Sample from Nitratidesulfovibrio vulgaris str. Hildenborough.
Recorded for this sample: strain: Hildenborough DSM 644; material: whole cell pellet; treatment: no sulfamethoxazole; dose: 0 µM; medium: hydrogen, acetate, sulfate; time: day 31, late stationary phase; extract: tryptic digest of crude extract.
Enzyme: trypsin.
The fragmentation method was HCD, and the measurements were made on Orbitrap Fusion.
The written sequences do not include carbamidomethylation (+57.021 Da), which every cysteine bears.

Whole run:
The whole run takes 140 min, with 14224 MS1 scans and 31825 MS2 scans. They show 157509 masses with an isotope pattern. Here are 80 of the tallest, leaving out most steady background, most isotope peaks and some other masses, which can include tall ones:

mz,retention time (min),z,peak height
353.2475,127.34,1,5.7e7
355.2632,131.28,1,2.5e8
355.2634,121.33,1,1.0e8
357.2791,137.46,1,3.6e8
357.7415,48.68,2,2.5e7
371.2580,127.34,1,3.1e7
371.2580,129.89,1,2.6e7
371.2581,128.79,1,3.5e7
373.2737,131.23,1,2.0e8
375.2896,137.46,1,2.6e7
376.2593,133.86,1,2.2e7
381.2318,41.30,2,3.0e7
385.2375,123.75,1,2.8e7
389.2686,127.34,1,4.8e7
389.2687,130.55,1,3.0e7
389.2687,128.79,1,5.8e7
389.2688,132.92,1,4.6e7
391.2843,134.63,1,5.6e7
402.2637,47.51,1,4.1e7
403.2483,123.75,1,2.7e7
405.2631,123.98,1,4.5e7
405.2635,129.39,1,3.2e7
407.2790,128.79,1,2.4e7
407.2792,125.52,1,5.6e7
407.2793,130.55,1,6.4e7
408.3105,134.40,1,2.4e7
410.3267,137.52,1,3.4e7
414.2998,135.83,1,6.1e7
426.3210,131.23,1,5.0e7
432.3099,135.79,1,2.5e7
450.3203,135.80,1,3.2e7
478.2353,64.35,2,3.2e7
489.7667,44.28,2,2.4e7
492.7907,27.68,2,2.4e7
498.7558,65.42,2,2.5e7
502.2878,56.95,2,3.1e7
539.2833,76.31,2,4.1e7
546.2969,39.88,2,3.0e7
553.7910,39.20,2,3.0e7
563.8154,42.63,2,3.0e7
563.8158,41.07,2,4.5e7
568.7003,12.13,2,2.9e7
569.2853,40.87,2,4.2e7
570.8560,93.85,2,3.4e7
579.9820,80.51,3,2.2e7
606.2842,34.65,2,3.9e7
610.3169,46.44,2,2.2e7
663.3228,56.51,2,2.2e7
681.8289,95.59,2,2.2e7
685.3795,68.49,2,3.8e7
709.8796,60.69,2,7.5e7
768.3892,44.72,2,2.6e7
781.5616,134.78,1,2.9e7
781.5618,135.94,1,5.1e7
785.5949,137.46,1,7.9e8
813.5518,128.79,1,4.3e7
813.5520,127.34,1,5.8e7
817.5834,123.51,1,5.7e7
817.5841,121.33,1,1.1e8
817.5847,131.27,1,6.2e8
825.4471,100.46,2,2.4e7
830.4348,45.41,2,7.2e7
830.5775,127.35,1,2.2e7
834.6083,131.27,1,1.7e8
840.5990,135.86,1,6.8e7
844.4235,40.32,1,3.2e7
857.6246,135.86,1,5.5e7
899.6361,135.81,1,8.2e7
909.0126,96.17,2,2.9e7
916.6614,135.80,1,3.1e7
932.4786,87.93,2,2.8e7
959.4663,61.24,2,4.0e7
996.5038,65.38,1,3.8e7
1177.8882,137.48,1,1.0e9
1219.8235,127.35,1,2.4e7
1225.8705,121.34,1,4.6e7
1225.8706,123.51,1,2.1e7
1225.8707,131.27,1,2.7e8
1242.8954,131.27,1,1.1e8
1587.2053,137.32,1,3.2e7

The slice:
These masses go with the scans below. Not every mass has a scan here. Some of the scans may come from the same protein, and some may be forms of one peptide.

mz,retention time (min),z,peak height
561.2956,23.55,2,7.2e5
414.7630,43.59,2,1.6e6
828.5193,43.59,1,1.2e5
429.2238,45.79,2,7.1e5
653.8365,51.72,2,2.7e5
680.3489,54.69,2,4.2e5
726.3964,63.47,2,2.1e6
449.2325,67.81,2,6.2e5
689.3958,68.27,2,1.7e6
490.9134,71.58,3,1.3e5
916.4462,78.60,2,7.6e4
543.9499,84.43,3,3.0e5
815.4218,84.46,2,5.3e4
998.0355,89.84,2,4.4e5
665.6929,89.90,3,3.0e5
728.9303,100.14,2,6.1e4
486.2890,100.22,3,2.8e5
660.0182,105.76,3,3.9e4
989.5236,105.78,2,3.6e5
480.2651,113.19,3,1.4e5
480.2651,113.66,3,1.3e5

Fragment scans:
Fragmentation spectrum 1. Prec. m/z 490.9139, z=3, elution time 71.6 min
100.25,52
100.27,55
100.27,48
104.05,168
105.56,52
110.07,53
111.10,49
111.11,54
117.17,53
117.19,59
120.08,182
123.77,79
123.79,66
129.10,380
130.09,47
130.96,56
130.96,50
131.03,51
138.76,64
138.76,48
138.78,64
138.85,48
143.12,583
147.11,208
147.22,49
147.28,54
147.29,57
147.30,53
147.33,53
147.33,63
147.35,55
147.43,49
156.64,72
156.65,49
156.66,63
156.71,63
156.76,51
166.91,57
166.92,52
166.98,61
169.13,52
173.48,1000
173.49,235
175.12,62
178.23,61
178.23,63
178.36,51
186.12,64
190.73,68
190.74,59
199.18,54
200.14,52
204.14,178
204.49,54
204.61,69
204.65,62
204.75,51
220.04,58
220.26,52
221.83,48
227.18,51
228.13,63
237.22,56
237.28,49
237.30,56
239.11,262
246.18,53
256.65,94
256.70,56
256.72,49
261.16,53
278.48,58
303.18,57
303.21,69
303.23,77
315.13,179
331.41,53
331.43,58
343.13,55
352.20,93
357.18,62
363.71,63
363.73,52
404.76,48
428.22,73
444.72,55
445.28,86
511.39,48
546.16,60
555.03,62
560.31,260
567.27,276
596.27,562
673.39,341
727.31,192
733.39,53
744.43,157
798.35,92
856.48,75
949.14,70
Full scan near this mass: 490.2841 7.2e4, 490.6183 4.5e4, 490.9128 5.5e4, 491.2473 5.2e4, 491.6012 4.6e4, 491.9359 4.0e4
Best hit: THIEDMALDQAVK (prob. 99%)
From: Protein translocase subunit SecD (secD, Q72B20)
Ion assignments:
104.05,Imm-M
110.07,Imm-H
129.10,y1-H2O
130.09,y1-NH3
147.11,y1
239.11,b2
246.18,y2
315.13,internal-DQA
352.20,b3
357.18,internal-LDQ
363.71,y7-H2O++
428.22,internal-ALDQ
445.28,y4
560.31,y5
596.27,b5
673.39,y6
727.31,b6
744.43,y7
798.35,b7

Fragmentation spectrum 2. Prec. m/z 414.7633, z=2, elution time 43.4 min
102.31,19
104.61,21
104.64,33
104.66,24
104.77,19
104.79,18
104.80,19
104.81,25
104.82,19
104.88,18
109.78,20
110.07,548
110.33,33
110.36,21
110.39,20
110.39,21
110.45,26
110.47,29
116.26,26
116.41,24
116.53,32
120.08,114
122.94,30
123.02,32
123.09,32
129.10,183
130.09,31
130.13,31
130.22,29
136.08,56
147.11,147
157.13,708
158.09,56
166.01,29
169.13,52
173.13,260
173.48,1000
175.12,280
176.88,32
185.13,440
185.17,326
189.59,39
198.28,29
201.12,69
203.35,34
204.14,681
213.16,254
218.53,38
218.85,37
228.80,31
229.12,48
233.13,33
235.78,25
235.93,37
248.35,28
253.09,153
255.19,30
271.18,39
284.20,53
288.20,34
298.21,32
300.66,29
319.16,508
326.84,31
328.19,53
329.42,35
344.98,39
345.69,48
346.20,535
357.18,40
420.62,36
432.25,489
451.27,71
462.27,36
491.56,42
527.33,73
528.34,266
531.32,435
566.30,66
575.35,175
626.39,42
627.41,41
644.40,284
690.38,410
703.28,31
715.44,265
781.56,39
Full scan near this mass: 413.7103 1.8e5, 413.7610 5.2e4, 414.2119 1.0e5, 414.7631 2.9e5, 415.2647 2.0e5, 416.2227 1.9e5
Best hit: LAIVLDGK (prob. 99%)
From: Protein translocase subunit SecD (secD, Q72B20)
Ion assignments:
129.10,y1-H2O
130.09,y1-NH3
147.11,y1
157.13,a2
185.13,b2
204.14,y2
284.20,internal-AIV
298.21,b3
319.16,y3
328.19,internal-VLD
432.25,y4
531.32,y5
626.39,y6-H2O
644.40,y6
715.44,y7

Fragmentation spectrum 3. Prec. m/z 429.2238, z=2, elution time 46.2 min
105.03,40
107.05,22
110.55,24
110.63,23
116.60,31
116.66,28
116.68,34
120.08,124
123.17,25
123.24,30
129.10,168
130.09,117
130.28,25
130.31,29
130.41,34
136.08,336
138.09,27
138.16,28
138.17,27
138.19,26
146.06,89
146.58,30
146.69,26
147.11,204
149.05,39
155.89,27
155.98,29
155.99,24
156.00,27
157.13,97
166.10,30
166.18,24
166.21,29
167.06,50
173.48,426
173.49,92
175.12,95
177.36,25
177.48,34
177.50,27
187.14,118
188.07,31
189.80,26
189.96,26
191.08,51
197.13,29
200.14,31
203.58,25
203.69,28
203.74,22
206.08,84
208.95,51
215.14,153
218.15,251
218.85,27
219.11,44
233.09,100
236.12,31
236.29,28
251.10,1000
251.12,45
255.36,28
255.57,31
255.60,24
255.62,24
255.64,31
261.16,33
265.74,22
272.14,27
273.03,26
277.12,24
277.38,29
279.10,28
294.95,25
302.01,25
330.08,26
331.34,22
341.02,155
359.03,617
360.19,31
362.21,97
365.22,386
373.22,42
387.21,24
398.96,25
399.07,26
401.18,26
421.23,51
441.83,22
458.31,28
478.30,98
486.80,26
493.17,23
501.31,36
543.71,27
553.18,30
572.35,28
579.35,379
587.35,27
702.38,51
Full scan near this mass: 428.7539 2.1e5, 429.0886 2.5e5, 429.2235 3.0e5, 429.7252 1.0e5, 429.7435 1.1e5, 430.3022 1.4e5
Best hit: DYTLFAK (prob. 98%)
From: Large ribosomal subunit protein bL27 (rpmA, Q72DK1)
Ion assignments:
120.08,Imm-F
129.10,y1-H2O
130.09,y1-NH3
136.08,Imm-Y
147.11,y1
200.14,y2-H2O
218.15,y2
251.10,a2
279.10,b2
362.21,internal-TLF
365.22,y3
478.30,y4
579.35,y5

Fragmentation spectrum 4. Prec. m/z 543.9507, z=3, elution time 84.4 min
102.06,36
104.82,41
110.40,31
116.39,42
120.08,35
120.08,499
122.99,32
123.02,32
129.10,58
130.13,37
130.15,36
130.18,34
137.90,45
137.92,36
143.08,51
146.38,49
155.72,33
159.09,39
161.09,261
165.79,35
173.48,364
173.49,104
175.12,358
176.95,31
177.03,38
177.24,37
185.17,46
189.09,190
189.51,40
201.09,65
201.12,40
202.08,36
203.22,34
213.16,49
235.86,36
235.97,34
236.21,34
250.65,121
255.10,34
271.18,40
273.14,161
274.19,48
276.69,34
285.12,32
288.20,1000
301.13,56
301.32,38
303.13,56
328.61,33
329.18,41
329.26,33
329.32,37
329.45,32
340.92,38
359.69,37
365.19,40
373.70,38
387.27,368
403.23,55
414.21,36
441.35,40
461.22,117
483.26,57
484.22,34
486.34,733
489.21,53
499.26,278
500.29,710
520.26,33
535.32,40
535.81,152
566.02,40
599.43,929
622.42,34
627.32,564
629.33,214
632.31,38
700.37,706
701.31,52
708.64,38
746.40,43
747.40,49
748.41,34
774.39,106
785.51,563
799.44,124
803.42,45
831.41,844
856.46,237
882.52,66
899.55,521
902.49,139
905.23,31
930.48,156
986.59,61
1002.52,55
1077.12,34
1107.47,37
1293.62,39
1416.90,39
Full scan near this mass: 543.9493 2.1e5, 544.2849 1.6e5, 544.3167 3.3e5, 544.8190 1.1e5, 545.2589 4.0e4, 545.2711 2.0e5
Best hit: NRIDQFGVAEPDIR (prob. 99%)
From: Protein translocase subunit SecD (secD, Q72B20)
Ion assignments:
102.06,Imm-E
120.08,Imm-F
175.12,y1
201.09,internal-AE
250.65,y4++
271.18,y2-NH3
288.20,y2
403.23,y3
483.26,y4-NH3
499.26,b4
500.29,y4
627.32,b5
629.33,y5
700.37,y6
746.40,a6
774.39,b6
799.44,y7
803.42,a7
831.41,b7
856.46,y8
902.49,a8
930.48,b8

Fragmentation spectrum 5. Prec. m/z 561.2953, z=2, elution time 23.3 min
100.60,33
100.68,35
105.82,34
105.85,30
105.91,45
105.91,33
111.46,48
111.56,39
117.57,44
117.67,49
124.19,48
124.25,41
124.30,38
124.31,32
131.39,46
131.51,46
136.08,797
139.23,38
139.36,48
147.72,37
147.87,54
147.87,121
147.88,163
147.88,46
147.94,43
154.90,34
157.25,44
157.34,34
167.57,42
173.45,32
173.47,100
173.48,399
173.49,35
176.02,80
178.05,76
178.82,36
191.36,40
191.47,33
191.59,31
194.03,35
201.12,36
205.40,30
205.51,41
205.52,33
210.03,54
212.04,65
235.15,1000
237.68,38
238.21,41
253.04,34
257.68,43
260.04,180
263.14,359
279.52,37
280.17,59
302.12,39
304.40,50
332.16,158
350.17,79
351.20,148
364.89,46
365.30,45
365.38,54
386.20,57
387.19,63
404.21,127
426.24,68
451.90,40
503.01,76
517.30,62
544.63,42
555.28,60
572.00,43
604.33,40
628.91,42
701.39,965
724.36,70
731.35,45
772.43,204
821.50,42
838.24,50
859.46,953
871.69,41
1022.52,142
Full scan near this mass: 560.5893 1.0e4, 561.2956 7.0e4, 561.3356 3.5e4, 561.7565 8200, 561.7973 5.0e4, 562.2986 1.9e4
Best hit: VYSAPSIQEK (prob. 99%)
From: Protein translocase subunit SecD (secD, Q72B20)
Ion assignments:
136.08,Imm-Y
201.12,internal-SI
235.15,a2
263.14,b2
332.16,b3-H2O
350.17,b3
351.20,y6++
386.20,y3-H2O
387.19,y3-NH3
404.21,y3
426.24,internal-PSIQ
517.30,y4
555.28,internal-PSIQE
604.33,y5
701.39,y6
772.43,y7
859.46,y8
1022.52,y9

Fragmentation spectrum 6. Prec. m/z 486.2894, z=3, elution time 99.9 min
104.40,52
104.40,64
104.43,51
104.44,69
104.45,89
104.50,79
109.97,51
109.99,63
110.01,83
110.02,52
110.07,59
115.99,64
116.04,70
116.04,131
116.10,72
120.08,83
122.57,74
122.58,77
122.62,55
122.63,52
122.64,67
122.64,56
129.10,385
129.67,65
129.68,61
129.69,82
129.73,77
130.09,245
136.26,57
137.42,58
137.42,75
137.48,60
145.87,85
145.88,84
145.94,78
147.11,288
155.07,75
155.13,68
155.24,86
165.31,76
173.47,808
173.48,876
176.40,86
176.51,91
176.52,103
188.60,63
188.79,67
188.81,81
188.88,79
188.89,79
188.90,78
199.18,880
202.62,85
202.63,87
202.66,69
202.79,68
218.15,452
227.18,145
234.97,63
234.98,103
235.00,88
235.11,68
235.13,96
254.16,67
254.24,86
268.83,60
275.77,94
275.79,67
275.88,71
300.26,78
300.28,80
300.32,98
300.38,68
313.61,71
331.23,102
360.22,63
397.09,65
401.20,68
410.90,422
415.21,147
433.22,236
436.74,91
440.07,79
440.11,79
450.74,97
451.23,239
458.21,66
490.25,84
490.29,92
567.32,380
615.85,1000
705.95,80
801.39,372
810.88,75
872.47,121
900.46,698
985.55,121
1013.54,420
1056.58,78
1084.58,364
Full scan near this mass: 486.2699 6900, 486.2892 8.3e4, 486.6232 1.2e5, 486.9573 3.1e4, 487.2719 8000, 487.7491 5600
Best hit: ILPGDRVEFVLAK (prob. 90%)
From: Protein translocase subunit SecD (secD, Q72B20)
Ion assignments:
120.08,Imm-F
129.10,y1-H2O
130.09,y1-NH3
147.11,y1
199.18,a2
218.15,y2
227.18,b2
331.23,y3
410.90,y11+++
567.32,y10++
615.85,y11++

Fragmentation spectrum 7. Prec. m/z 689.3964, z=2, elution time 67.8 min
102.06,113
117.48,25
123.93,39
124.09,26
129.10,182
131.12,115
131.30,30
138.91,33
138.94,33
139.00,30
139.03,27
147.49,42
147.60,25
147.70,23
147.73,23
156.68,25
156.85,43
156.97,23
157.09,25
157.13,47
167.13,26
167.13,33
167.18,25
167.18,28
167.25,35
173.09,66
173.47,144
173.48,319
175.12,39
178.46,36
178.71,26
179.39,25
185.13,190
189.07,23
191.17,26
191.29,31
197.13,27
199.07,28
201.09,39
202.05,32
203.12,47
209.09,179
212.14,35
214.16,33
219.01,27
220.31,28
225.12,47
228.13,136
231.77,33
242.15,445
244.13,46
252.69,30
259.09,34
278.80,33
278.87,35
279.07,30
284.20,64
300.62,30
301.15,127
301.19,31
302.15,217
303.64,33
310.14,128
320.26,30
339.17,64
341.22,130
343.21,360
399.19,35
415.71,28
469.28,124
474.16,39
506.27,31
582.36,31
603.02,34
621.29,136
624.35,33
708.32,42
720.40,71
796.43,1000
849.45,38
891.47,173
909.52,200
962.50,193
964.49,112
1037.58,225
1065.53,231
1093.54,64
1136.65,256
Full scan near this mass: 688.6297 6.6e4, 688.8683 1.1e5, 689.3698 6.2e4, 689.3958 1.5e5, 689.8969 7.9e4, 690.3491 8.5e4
Best hit: IQVQLPGLADPAR (prob. 99%)
From: Protein translocase subunit SecD (secD, Q72B20)
Ion assignments:
175.12,y1
214.16,a2
225.12,b2-NH3
242.15,b2
341.22,b3
343.21,y3
469.28,b4
582.36,b5
624.35,y6-H2O
796.43,y8
909.52,y9
1037.58,y10
1136.65,y11

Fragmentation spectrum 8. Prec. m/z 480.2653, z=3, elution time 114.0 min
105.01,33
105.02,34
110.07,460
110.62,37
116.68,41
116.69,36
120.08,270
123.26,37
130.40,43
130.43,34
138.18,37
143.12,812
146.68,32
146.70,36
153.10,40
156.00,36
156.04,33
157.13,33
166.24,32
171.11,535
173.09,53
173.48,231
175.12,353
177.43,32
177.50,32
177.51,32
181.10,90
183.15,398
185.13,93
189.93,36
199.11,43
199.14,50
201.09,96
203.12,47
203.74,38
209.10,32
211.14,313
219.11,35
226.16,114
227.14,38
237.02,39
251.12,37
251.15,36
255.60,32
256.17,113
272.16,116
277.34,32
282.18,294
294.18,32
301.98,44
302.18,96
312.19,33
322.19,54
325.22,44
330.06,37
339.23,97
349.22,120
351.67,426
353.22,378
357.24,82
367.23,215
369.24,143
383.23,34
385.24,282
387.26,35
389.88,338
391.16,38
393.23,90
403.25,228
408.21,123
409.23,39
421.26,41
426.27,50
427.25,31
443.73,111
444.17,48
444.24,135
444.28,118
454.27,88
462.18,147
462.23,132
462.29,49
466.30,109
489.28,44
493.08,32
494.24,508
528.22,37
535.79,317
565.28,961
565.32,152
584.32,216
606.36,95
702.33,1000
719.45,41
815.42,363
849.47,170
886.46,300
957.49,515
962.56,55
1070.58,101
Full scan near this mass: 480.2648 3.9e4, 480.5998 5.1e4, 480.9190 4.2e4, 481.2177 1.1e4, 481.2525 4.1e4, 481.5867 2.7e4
Best hit: GLTPLAAIHAGFDR (prob. 99%)
From: Protein translocase subunit SecD (secD, Q72B20)
Ion assignments:
110.07,Imm-H
120.08,Imm-F
143.12,a2
153.10,b2-H2O
157.13,internal-LA-CO
171.11,b2
175.12,y1
181.10,internal-TP-H2O
183.15,internal-PL-CO
185.13,internal-LA
199.11,internal-TP
209.10,internal-HA
211.14,internal-PL
219.11,y3++
251.15,internal-IH
256.17,internal-LAA
272.16,b3
282.18,internal-PLA
294.18,internal-LTP-H2O
312.19,internal-LTP
322.19,internal-AIH
351.67,y6++
353.22,internal-PLAA
383.23,internal-TPLA
389.88,y11+++
391.16,internal-AGFD
393.23,internal-AAIH
408.21,y7++
443.73,y8++
466.30,internal-PLAAI
494.24,y4
535.79,y10++
565.28,y5
584.32,y11++
606.36,b7-H2O
702.33,y6
719.45,b8-H2O
815.42,y7
886.46,y8
957.49,y9
1070.58,y10
Looks chimeric with: AEFMLGNIGVHPR (3+, m/z 480.92): b2 201.09, y3 409.23, y5 565.32, y8 849.47, y9 962.56

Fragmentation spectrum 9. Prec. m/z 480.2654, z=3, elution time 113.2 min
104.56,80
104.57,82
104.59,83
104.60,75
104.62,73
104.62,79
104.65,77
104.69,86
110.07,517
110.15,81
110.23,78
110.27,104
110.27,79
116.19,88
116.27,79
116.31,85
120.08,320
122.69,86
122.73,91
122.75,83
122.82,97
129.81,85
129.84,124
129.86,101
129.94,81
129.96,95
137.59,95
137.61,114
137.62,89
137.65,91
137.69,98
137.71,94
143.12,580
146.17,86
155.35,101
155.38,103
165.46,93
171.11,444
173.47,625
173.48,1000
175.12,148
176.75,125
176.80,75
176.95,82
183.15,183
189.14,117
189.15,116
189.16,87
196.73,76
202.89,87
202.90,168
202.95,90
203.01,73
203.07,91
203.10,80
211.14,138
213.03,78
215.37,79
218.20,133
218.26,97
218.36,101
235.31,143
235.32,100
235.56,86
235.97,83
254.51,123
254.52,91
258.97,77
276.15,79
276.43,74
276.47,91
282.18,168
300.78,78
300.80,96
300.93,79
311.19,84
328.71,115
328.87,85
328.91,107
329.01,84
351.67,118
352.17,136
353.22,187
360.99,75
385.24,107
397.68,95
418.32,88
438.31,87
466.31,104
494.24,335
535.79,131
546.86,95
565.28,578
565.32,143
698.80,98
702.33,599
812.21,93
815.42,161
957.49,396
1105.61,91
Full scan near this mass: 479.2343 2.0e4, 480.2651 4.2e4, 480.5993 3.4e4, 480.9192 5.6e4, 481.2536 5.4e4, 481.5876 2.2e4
The same precursor as scan 8. The peaks in common include scan 8's y1, y4, y5, y6, y6++, y7, y9 and y10++.
Best hit: GLTPLAAIHAGFDR (prob. 99%)
From: Protein translocase subunit SecD (secD, Q72B20)
Ion assignments:
110.07,Imm-H
120.08,Imm-F
143.12,a2
171.11,b2
175.12,y1
282.18,internal-PLA
351.67,y6++
353.22,internal-PLAA
466.31,internal-PLAAI
494.24,y4
535.79,y10++
565.28,y5
702.33,y6
815.42,y7
957.49,y9

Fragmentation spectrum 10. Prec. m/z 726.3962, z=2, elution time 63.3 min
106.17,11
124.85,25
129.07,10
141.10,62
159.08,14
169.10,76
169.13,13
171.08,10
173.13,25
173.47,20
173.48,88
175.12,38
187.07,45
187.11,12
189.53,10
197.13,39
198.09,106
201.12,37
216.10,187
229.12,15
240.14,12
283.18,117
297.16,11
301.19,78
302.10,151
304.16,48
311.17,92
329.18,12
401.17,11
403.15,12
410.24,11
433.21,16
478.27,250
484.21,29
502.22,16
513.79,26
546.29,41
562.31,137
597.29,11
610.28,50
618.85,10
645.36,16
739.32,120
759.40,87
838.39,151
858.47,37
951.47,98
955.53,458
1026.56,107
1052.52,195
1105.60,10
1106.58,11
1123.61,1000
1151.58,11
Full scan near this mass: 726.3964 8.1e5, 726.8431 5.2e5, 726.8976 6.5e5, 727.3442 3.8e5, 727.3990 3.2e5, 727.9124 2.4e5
Best hit: AGSLPAPVNVLEER (prob. 99%)
From: Protein translocase subunit SecD (secD, Q72B20)
Ion assignments:
129.07,b2
141.10,internal-PA-CO
169.10,internal-PA
169.13,internal-PV-CO
173.13,internal-SL-CO
175.12,y1
197.13,internal-PV
198.09,b3-H2O
201.12,internal-SL
216.10,b3
301.19,a4
304.16,y2
311.17,b4-H2O
329.18,b4
410.24,internal-PVNV
433.21,y3
478.27,y8++
513.79,y9++
546.29,y4
562.31,y10++
618.85,y11++
645.36,y5
759.40,y6
858.47,y7
955.53,y8
1026.56,y9
1105.60,y10-H2O
1106.58,y10-NH3
1123.61,y10
Looks chimeric with: DADVTLVEQCFR (2+, m/z 726.84): b2 187.07, b3 302.10, b4 401.17, b5 502.22, y4 610.28, y5 739.32, y6 838.39, y7 951.47, y8 1052.52

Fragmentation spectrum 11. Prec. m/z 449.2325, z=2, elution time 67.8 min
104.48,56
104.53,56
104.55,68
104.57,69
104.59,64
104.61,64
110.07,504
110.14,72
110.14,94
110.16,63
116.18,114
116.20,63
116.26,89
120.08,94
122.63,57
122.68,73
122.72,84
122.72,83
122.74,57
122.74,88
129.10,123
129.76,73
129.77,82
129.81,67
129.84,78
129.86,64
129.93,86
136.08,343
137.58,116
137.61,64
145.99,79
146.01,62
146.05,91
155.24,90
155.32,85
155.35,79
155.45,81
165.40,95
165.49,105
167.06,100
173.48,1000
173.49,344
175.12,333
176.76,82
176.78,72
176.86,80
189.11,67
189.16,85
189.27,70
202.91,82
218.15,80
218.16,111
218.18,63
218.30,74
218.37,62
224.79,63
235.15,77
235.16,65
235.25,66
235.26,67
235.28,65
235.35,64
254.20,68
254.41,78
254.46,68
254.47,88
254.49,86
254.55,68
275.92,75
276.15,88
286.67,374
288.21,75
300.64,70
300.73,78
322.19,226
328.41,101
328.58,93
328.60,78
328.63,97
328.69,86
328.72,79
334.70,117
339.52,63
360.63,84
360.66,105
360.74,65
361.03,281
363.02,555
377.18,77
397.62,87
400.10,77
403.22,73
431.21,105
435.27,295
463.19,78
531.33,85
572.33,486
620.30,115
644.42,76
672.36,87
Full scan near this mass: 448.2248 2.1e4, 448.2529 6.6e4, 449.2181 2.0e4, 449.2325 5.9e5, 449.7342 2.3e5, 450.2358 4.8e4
Best hit: unknown

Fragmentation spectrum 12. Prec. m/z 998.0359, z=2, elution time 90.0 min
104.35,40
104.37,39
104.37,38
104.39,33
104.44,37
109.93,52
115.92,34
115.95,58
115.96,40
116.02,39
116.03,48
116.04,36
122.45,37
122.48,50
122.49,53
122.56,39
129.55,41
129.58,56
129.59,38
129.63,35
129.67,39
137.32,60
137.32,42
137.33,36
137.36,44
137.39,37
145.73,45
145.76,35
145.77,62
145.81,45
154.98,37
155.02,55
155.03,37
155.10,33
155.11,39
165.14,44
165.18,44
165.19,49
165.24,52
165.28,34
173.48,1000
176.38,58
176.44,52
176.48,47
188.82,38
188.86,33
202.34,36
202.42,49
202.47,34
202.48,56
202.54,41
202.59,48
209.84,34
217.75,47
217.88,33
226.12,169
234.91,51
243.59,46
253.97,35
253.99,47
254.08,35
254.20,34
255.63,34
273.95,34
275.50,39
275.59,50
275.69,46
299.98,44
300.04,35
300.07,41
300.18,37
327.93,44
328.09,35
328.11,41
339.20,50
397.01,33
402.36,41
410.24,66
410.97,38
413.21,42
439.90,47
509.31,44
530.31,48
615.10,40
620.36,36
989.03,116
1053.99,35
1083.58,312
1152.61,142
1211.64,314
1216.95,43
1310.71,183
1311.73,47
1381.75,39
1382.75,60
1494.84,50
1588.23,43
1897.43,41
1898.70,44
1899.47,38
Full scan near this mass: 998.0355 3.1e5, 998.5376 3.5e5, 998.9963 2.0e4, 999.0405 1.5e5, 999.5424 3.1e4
Best hit: QFPQLAVGAPVEIDGGQLR (prob. 75%); alternatively FQPQLAVGAPVEIDGGQLR (prob. 15%)
These differ by one swap of neighbours.
From: Protein translocase subunit SecD (secD, Q72B20), if the peptide is right
Ion assignments for the first candidate:
530.31,y5
989.03,precursor-H2O++
1083.58,y10
1211.64,y12
1310.71,y13
1381.75,y14
1382.75,y14 13C
1494.84,y15

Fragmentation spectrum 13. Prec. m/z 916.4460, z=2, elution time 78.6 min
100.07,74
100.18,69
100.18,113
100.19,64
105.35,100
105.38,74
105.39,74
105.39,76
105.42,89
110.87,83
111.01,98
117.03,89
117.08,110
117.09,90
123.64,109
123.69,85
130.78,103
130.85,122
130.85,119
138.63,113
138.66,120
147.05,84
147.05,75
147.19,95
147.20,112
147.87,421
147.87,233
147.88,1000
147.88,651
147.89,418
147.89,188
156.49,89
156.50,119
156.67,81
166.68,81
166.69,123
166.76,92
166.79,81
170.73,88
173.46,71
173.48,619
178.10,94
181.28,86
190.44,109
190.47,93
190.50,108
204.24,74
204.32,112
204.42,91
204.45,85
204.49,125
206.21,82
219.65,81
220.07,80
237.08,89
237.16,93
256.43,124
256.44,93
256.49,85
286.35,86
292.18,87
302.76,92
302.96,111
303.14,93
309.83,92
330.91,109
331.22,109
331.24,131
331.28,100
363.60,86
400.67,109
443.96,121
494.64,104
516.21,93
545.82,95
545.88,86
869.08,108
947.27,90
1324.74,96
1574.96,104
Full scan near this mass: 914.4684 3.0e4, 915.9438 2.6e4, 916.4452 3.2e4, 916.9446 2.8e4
Best hit: none found

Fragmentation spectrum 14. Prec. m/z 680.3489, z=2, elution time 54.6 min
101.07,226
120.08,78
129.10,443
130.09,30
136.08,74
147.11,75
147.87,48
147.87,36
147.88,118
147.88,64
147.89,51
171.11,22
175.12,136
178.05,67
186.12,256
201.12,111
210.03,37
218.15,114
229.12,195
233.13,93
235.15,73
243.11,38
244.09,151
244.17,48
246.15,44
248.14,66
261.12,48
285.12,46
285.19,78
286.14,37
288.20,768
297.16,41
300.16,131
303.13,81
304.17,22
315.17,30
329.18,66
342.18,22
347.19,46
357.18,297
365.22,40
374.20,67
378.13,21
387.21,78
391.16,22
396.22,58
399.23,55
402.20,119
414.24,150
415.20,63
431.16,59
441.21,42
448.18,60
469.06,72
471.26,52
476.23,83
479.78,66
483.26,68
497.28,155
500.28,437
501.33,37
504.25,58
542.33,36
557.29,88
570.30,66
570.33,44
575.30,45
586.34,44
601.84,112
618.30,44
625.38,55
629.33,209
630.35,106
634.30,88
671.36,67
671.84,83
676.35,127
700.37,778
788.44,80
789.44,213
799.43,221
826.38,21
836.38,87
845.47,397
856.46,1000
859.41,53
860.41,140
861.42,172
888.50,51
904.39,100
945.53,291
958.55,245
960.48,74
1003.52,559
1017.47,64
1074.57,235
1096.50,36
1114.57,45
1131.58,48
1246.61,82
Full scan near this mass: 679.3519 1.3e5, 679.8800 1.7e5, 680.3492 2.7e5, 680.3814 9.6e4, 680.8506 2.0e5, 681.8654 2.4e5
Compared with scan 4, this peptide measures about 270.15 Da lighter. Shared peaks include scan 4's y1, y2, y4, y5, y6, y7 and y8. Moved by the same mass: scan 4's b4 to 229.12 (b2 here), b5 to 357.18 (b3 here), b6 to 504.25 (b4 here).
Best hit: IDQFGVAEPDIR (prob. 99%)
From: Protein translocase subunit SecD (secD, Q72B20)
Ion assignments:
101.07,Imm-Q
120.08,Imm-F
171.11,internal-VA
175.12,y1
201.12,a2
229.12,b2
244.09,internal-DQ
288.20,y2
300.16,internal-VAE
304.17,internal-FGV
329.18,a3
357.18,b3
391.16,internal-DQF
448.18,internal-DQFG
483.26,y4-NH3
500.28,y4
504.25,b4
557.29,y10-H2O++
629.33,y5
671.84,precursor-NH3++
700.37,y6
799.43,y7
856.46,y8
860.41,b8
1003.52,y9
1114.57,y10-NH3
1131.58,y10
1246.61,y11
Looks chimeric with: VGKEGVITVEEAK (2+, m/z 679.88): y1 147.11, y2 218.15, b3 285.19, y3 347.19, b4 414.24, b5 471.26, y4 476.23, y5 575.30, y6 676.35, y7 789.44, y8 888.50, y9 945.53, y10 1074.57

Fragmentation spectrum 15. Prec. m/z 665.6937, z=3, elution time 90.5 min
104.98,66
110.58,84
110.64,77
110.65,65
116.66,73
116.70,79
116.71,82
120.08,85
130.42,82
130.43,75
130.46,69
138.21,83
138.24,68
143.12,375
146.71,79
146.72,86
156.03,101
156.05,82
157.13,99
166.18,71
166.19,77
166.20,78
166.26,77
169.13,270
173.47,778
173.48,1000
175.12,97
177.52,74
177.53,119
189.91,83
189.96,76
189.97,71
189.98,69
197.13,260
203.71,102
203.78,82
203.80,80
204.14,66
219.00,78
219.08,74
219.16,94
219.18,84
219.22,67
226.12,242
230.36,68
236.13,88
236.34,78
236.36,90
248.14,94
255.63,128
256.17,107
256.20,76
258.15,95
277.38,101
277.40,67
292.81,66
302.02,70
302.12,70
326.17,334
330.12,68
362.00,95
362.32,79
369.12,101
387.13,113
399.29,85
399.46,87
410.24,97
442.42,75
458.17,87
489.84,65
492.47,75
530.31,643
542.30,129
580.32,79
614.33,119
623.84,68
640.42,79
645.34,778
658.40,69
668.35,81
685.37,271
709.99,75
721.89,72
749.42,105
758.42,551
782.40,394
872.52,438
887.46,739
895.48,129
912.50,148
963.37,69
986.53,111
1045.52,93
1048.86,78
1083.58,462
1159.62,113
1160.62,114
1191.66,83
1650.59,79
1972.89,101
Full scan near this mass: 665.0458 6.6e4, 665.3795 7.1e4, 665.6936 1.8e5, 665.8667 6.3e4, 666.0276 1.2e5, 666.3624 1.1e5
Best hit: QFPQLAVGAPVEIDGGQLR (prob. 99%)
From: Protein translocase subunit SecD (secD, Q72B20)
Ion assignments:
120.08,Imm-F
175.12,y1
226.12,internal-GAP
248.14,a2
326.17,internal-PVE
410.24,internal-PQLA
530.31,y5
542.30,y10++
614.33,b5
645.34,y6
668.35,b6-NH3
685.37,b6
758.42,y7
887.46,y8
912.50,b9
986.53,y9
1083.58,y10

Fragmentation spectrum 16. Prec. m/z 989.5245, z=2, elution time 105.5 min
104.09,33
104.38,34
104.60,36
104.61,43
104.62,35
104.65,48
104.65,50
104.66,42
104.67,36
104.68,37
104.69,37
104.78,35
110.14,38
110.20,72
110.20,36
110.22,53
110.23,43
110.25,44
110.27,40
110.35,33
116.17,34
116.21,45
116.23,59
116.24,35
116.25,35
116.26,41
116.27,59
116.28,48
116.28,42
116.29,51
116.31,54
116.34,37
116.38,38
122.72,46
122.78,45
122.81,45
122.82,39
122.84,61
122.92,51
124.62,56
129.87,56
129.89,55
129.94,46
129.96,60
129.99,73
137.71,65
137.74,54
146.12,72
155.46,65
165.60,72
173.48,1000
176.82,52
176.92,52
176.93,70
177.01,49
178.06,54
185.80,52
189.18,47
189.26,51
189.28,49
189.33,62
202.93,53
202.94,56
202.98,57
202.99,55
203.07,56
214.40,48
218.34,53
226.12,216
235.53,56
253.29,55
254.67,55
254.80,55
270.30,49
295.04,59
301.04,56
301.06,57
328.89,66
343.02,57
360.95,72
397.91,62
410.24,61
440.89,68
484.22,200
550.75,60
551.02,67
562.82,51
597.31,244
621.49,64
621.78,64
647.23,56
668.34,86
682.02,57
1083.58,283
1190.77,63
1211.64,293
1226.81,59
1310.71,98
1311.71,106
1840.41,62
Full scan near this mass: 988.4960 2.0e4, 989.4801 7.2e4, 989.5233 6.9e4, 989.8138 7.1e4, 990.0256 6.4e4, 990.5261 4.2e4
Compared with scan 15, this peptide measures about 17.02 Da lighter. Recurring here: that scan's y10. Moved by the same mass: scan 15's b5 to 597.31, b6 to 668.34.
Best hit: [Gln->pyro-Glu]-QFPQLAVGAPVEIDGGQLR (prob. 90%)
From: Protein translocase subunit SecD (secD, Q72B20)
Ion assignments:
484.22,b4
597.31,b5
668.34,b6
1083.58,y10
1211.64,y12
1310.71,y13
1311.71,y13 13C

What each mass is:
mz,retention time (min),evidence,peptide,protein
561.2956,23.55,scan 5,VYSAPSIQEK,secD
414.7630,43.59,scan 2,LAIVLDGK,secD
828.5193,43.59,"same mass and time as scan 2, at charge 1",LAIVLDGK,secD
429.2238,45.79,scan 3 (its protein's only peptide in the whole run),DYTLFAK,rpmA (rests on one peptide)
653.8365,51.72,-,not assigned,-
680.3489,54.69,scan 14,IDQFGVAEPDIR,secD
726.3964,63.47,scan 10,AGSLPAPVNVLEER,secD
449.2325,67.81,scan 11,not assigned,-
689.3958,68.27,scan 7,IQVQLPGLADPAR,secD
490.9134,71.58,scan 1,THIEDMALDQAVK,secD
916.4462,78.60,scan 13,not assigned,-
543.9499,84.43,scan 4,NRIDQFGVAEPDIR,secD
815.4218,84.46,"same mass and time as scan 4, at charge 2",NRIDQFGVAEPDIR,secD
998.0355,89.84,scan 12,QFPQLAVGAPVEIDGGQLR (uncertain),"secD, if the peptide is right"
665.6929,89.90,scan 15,QFPQLAVGAPVEIDGGQLR,secD
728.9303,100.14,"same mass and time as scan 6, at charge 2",ILPGDRVEFVLAK,secD
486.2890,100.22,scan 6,ILPGDRVEFVLAK,secD
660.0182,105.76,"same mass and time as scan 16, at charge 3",[Gln->pyro-Glu]-QFPQLAVGAPVEIDGGQLR,secD
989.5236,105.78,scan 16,[Gln->pyro-Glu]-QFPQLAVGAPVEIDGGQLR,secD
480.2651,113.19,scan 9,GLTPLAAIHAGFDR,secD
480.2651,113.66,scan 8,GLTPLAAIHAGFDR,secD

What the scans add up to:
- Scans 1, 2, 4, 5, 6, 7, 8, 9, 10, 14, 15 and 16: 10 peptides of Protein translocase subunit SecD (secD, Q72B20). These scans cover residues 93-105, 119-137, 148-160, 164-177, 184-196, 301-318, 344-357 and 452-465 of its 532 residues. Scan 12 may belong here too.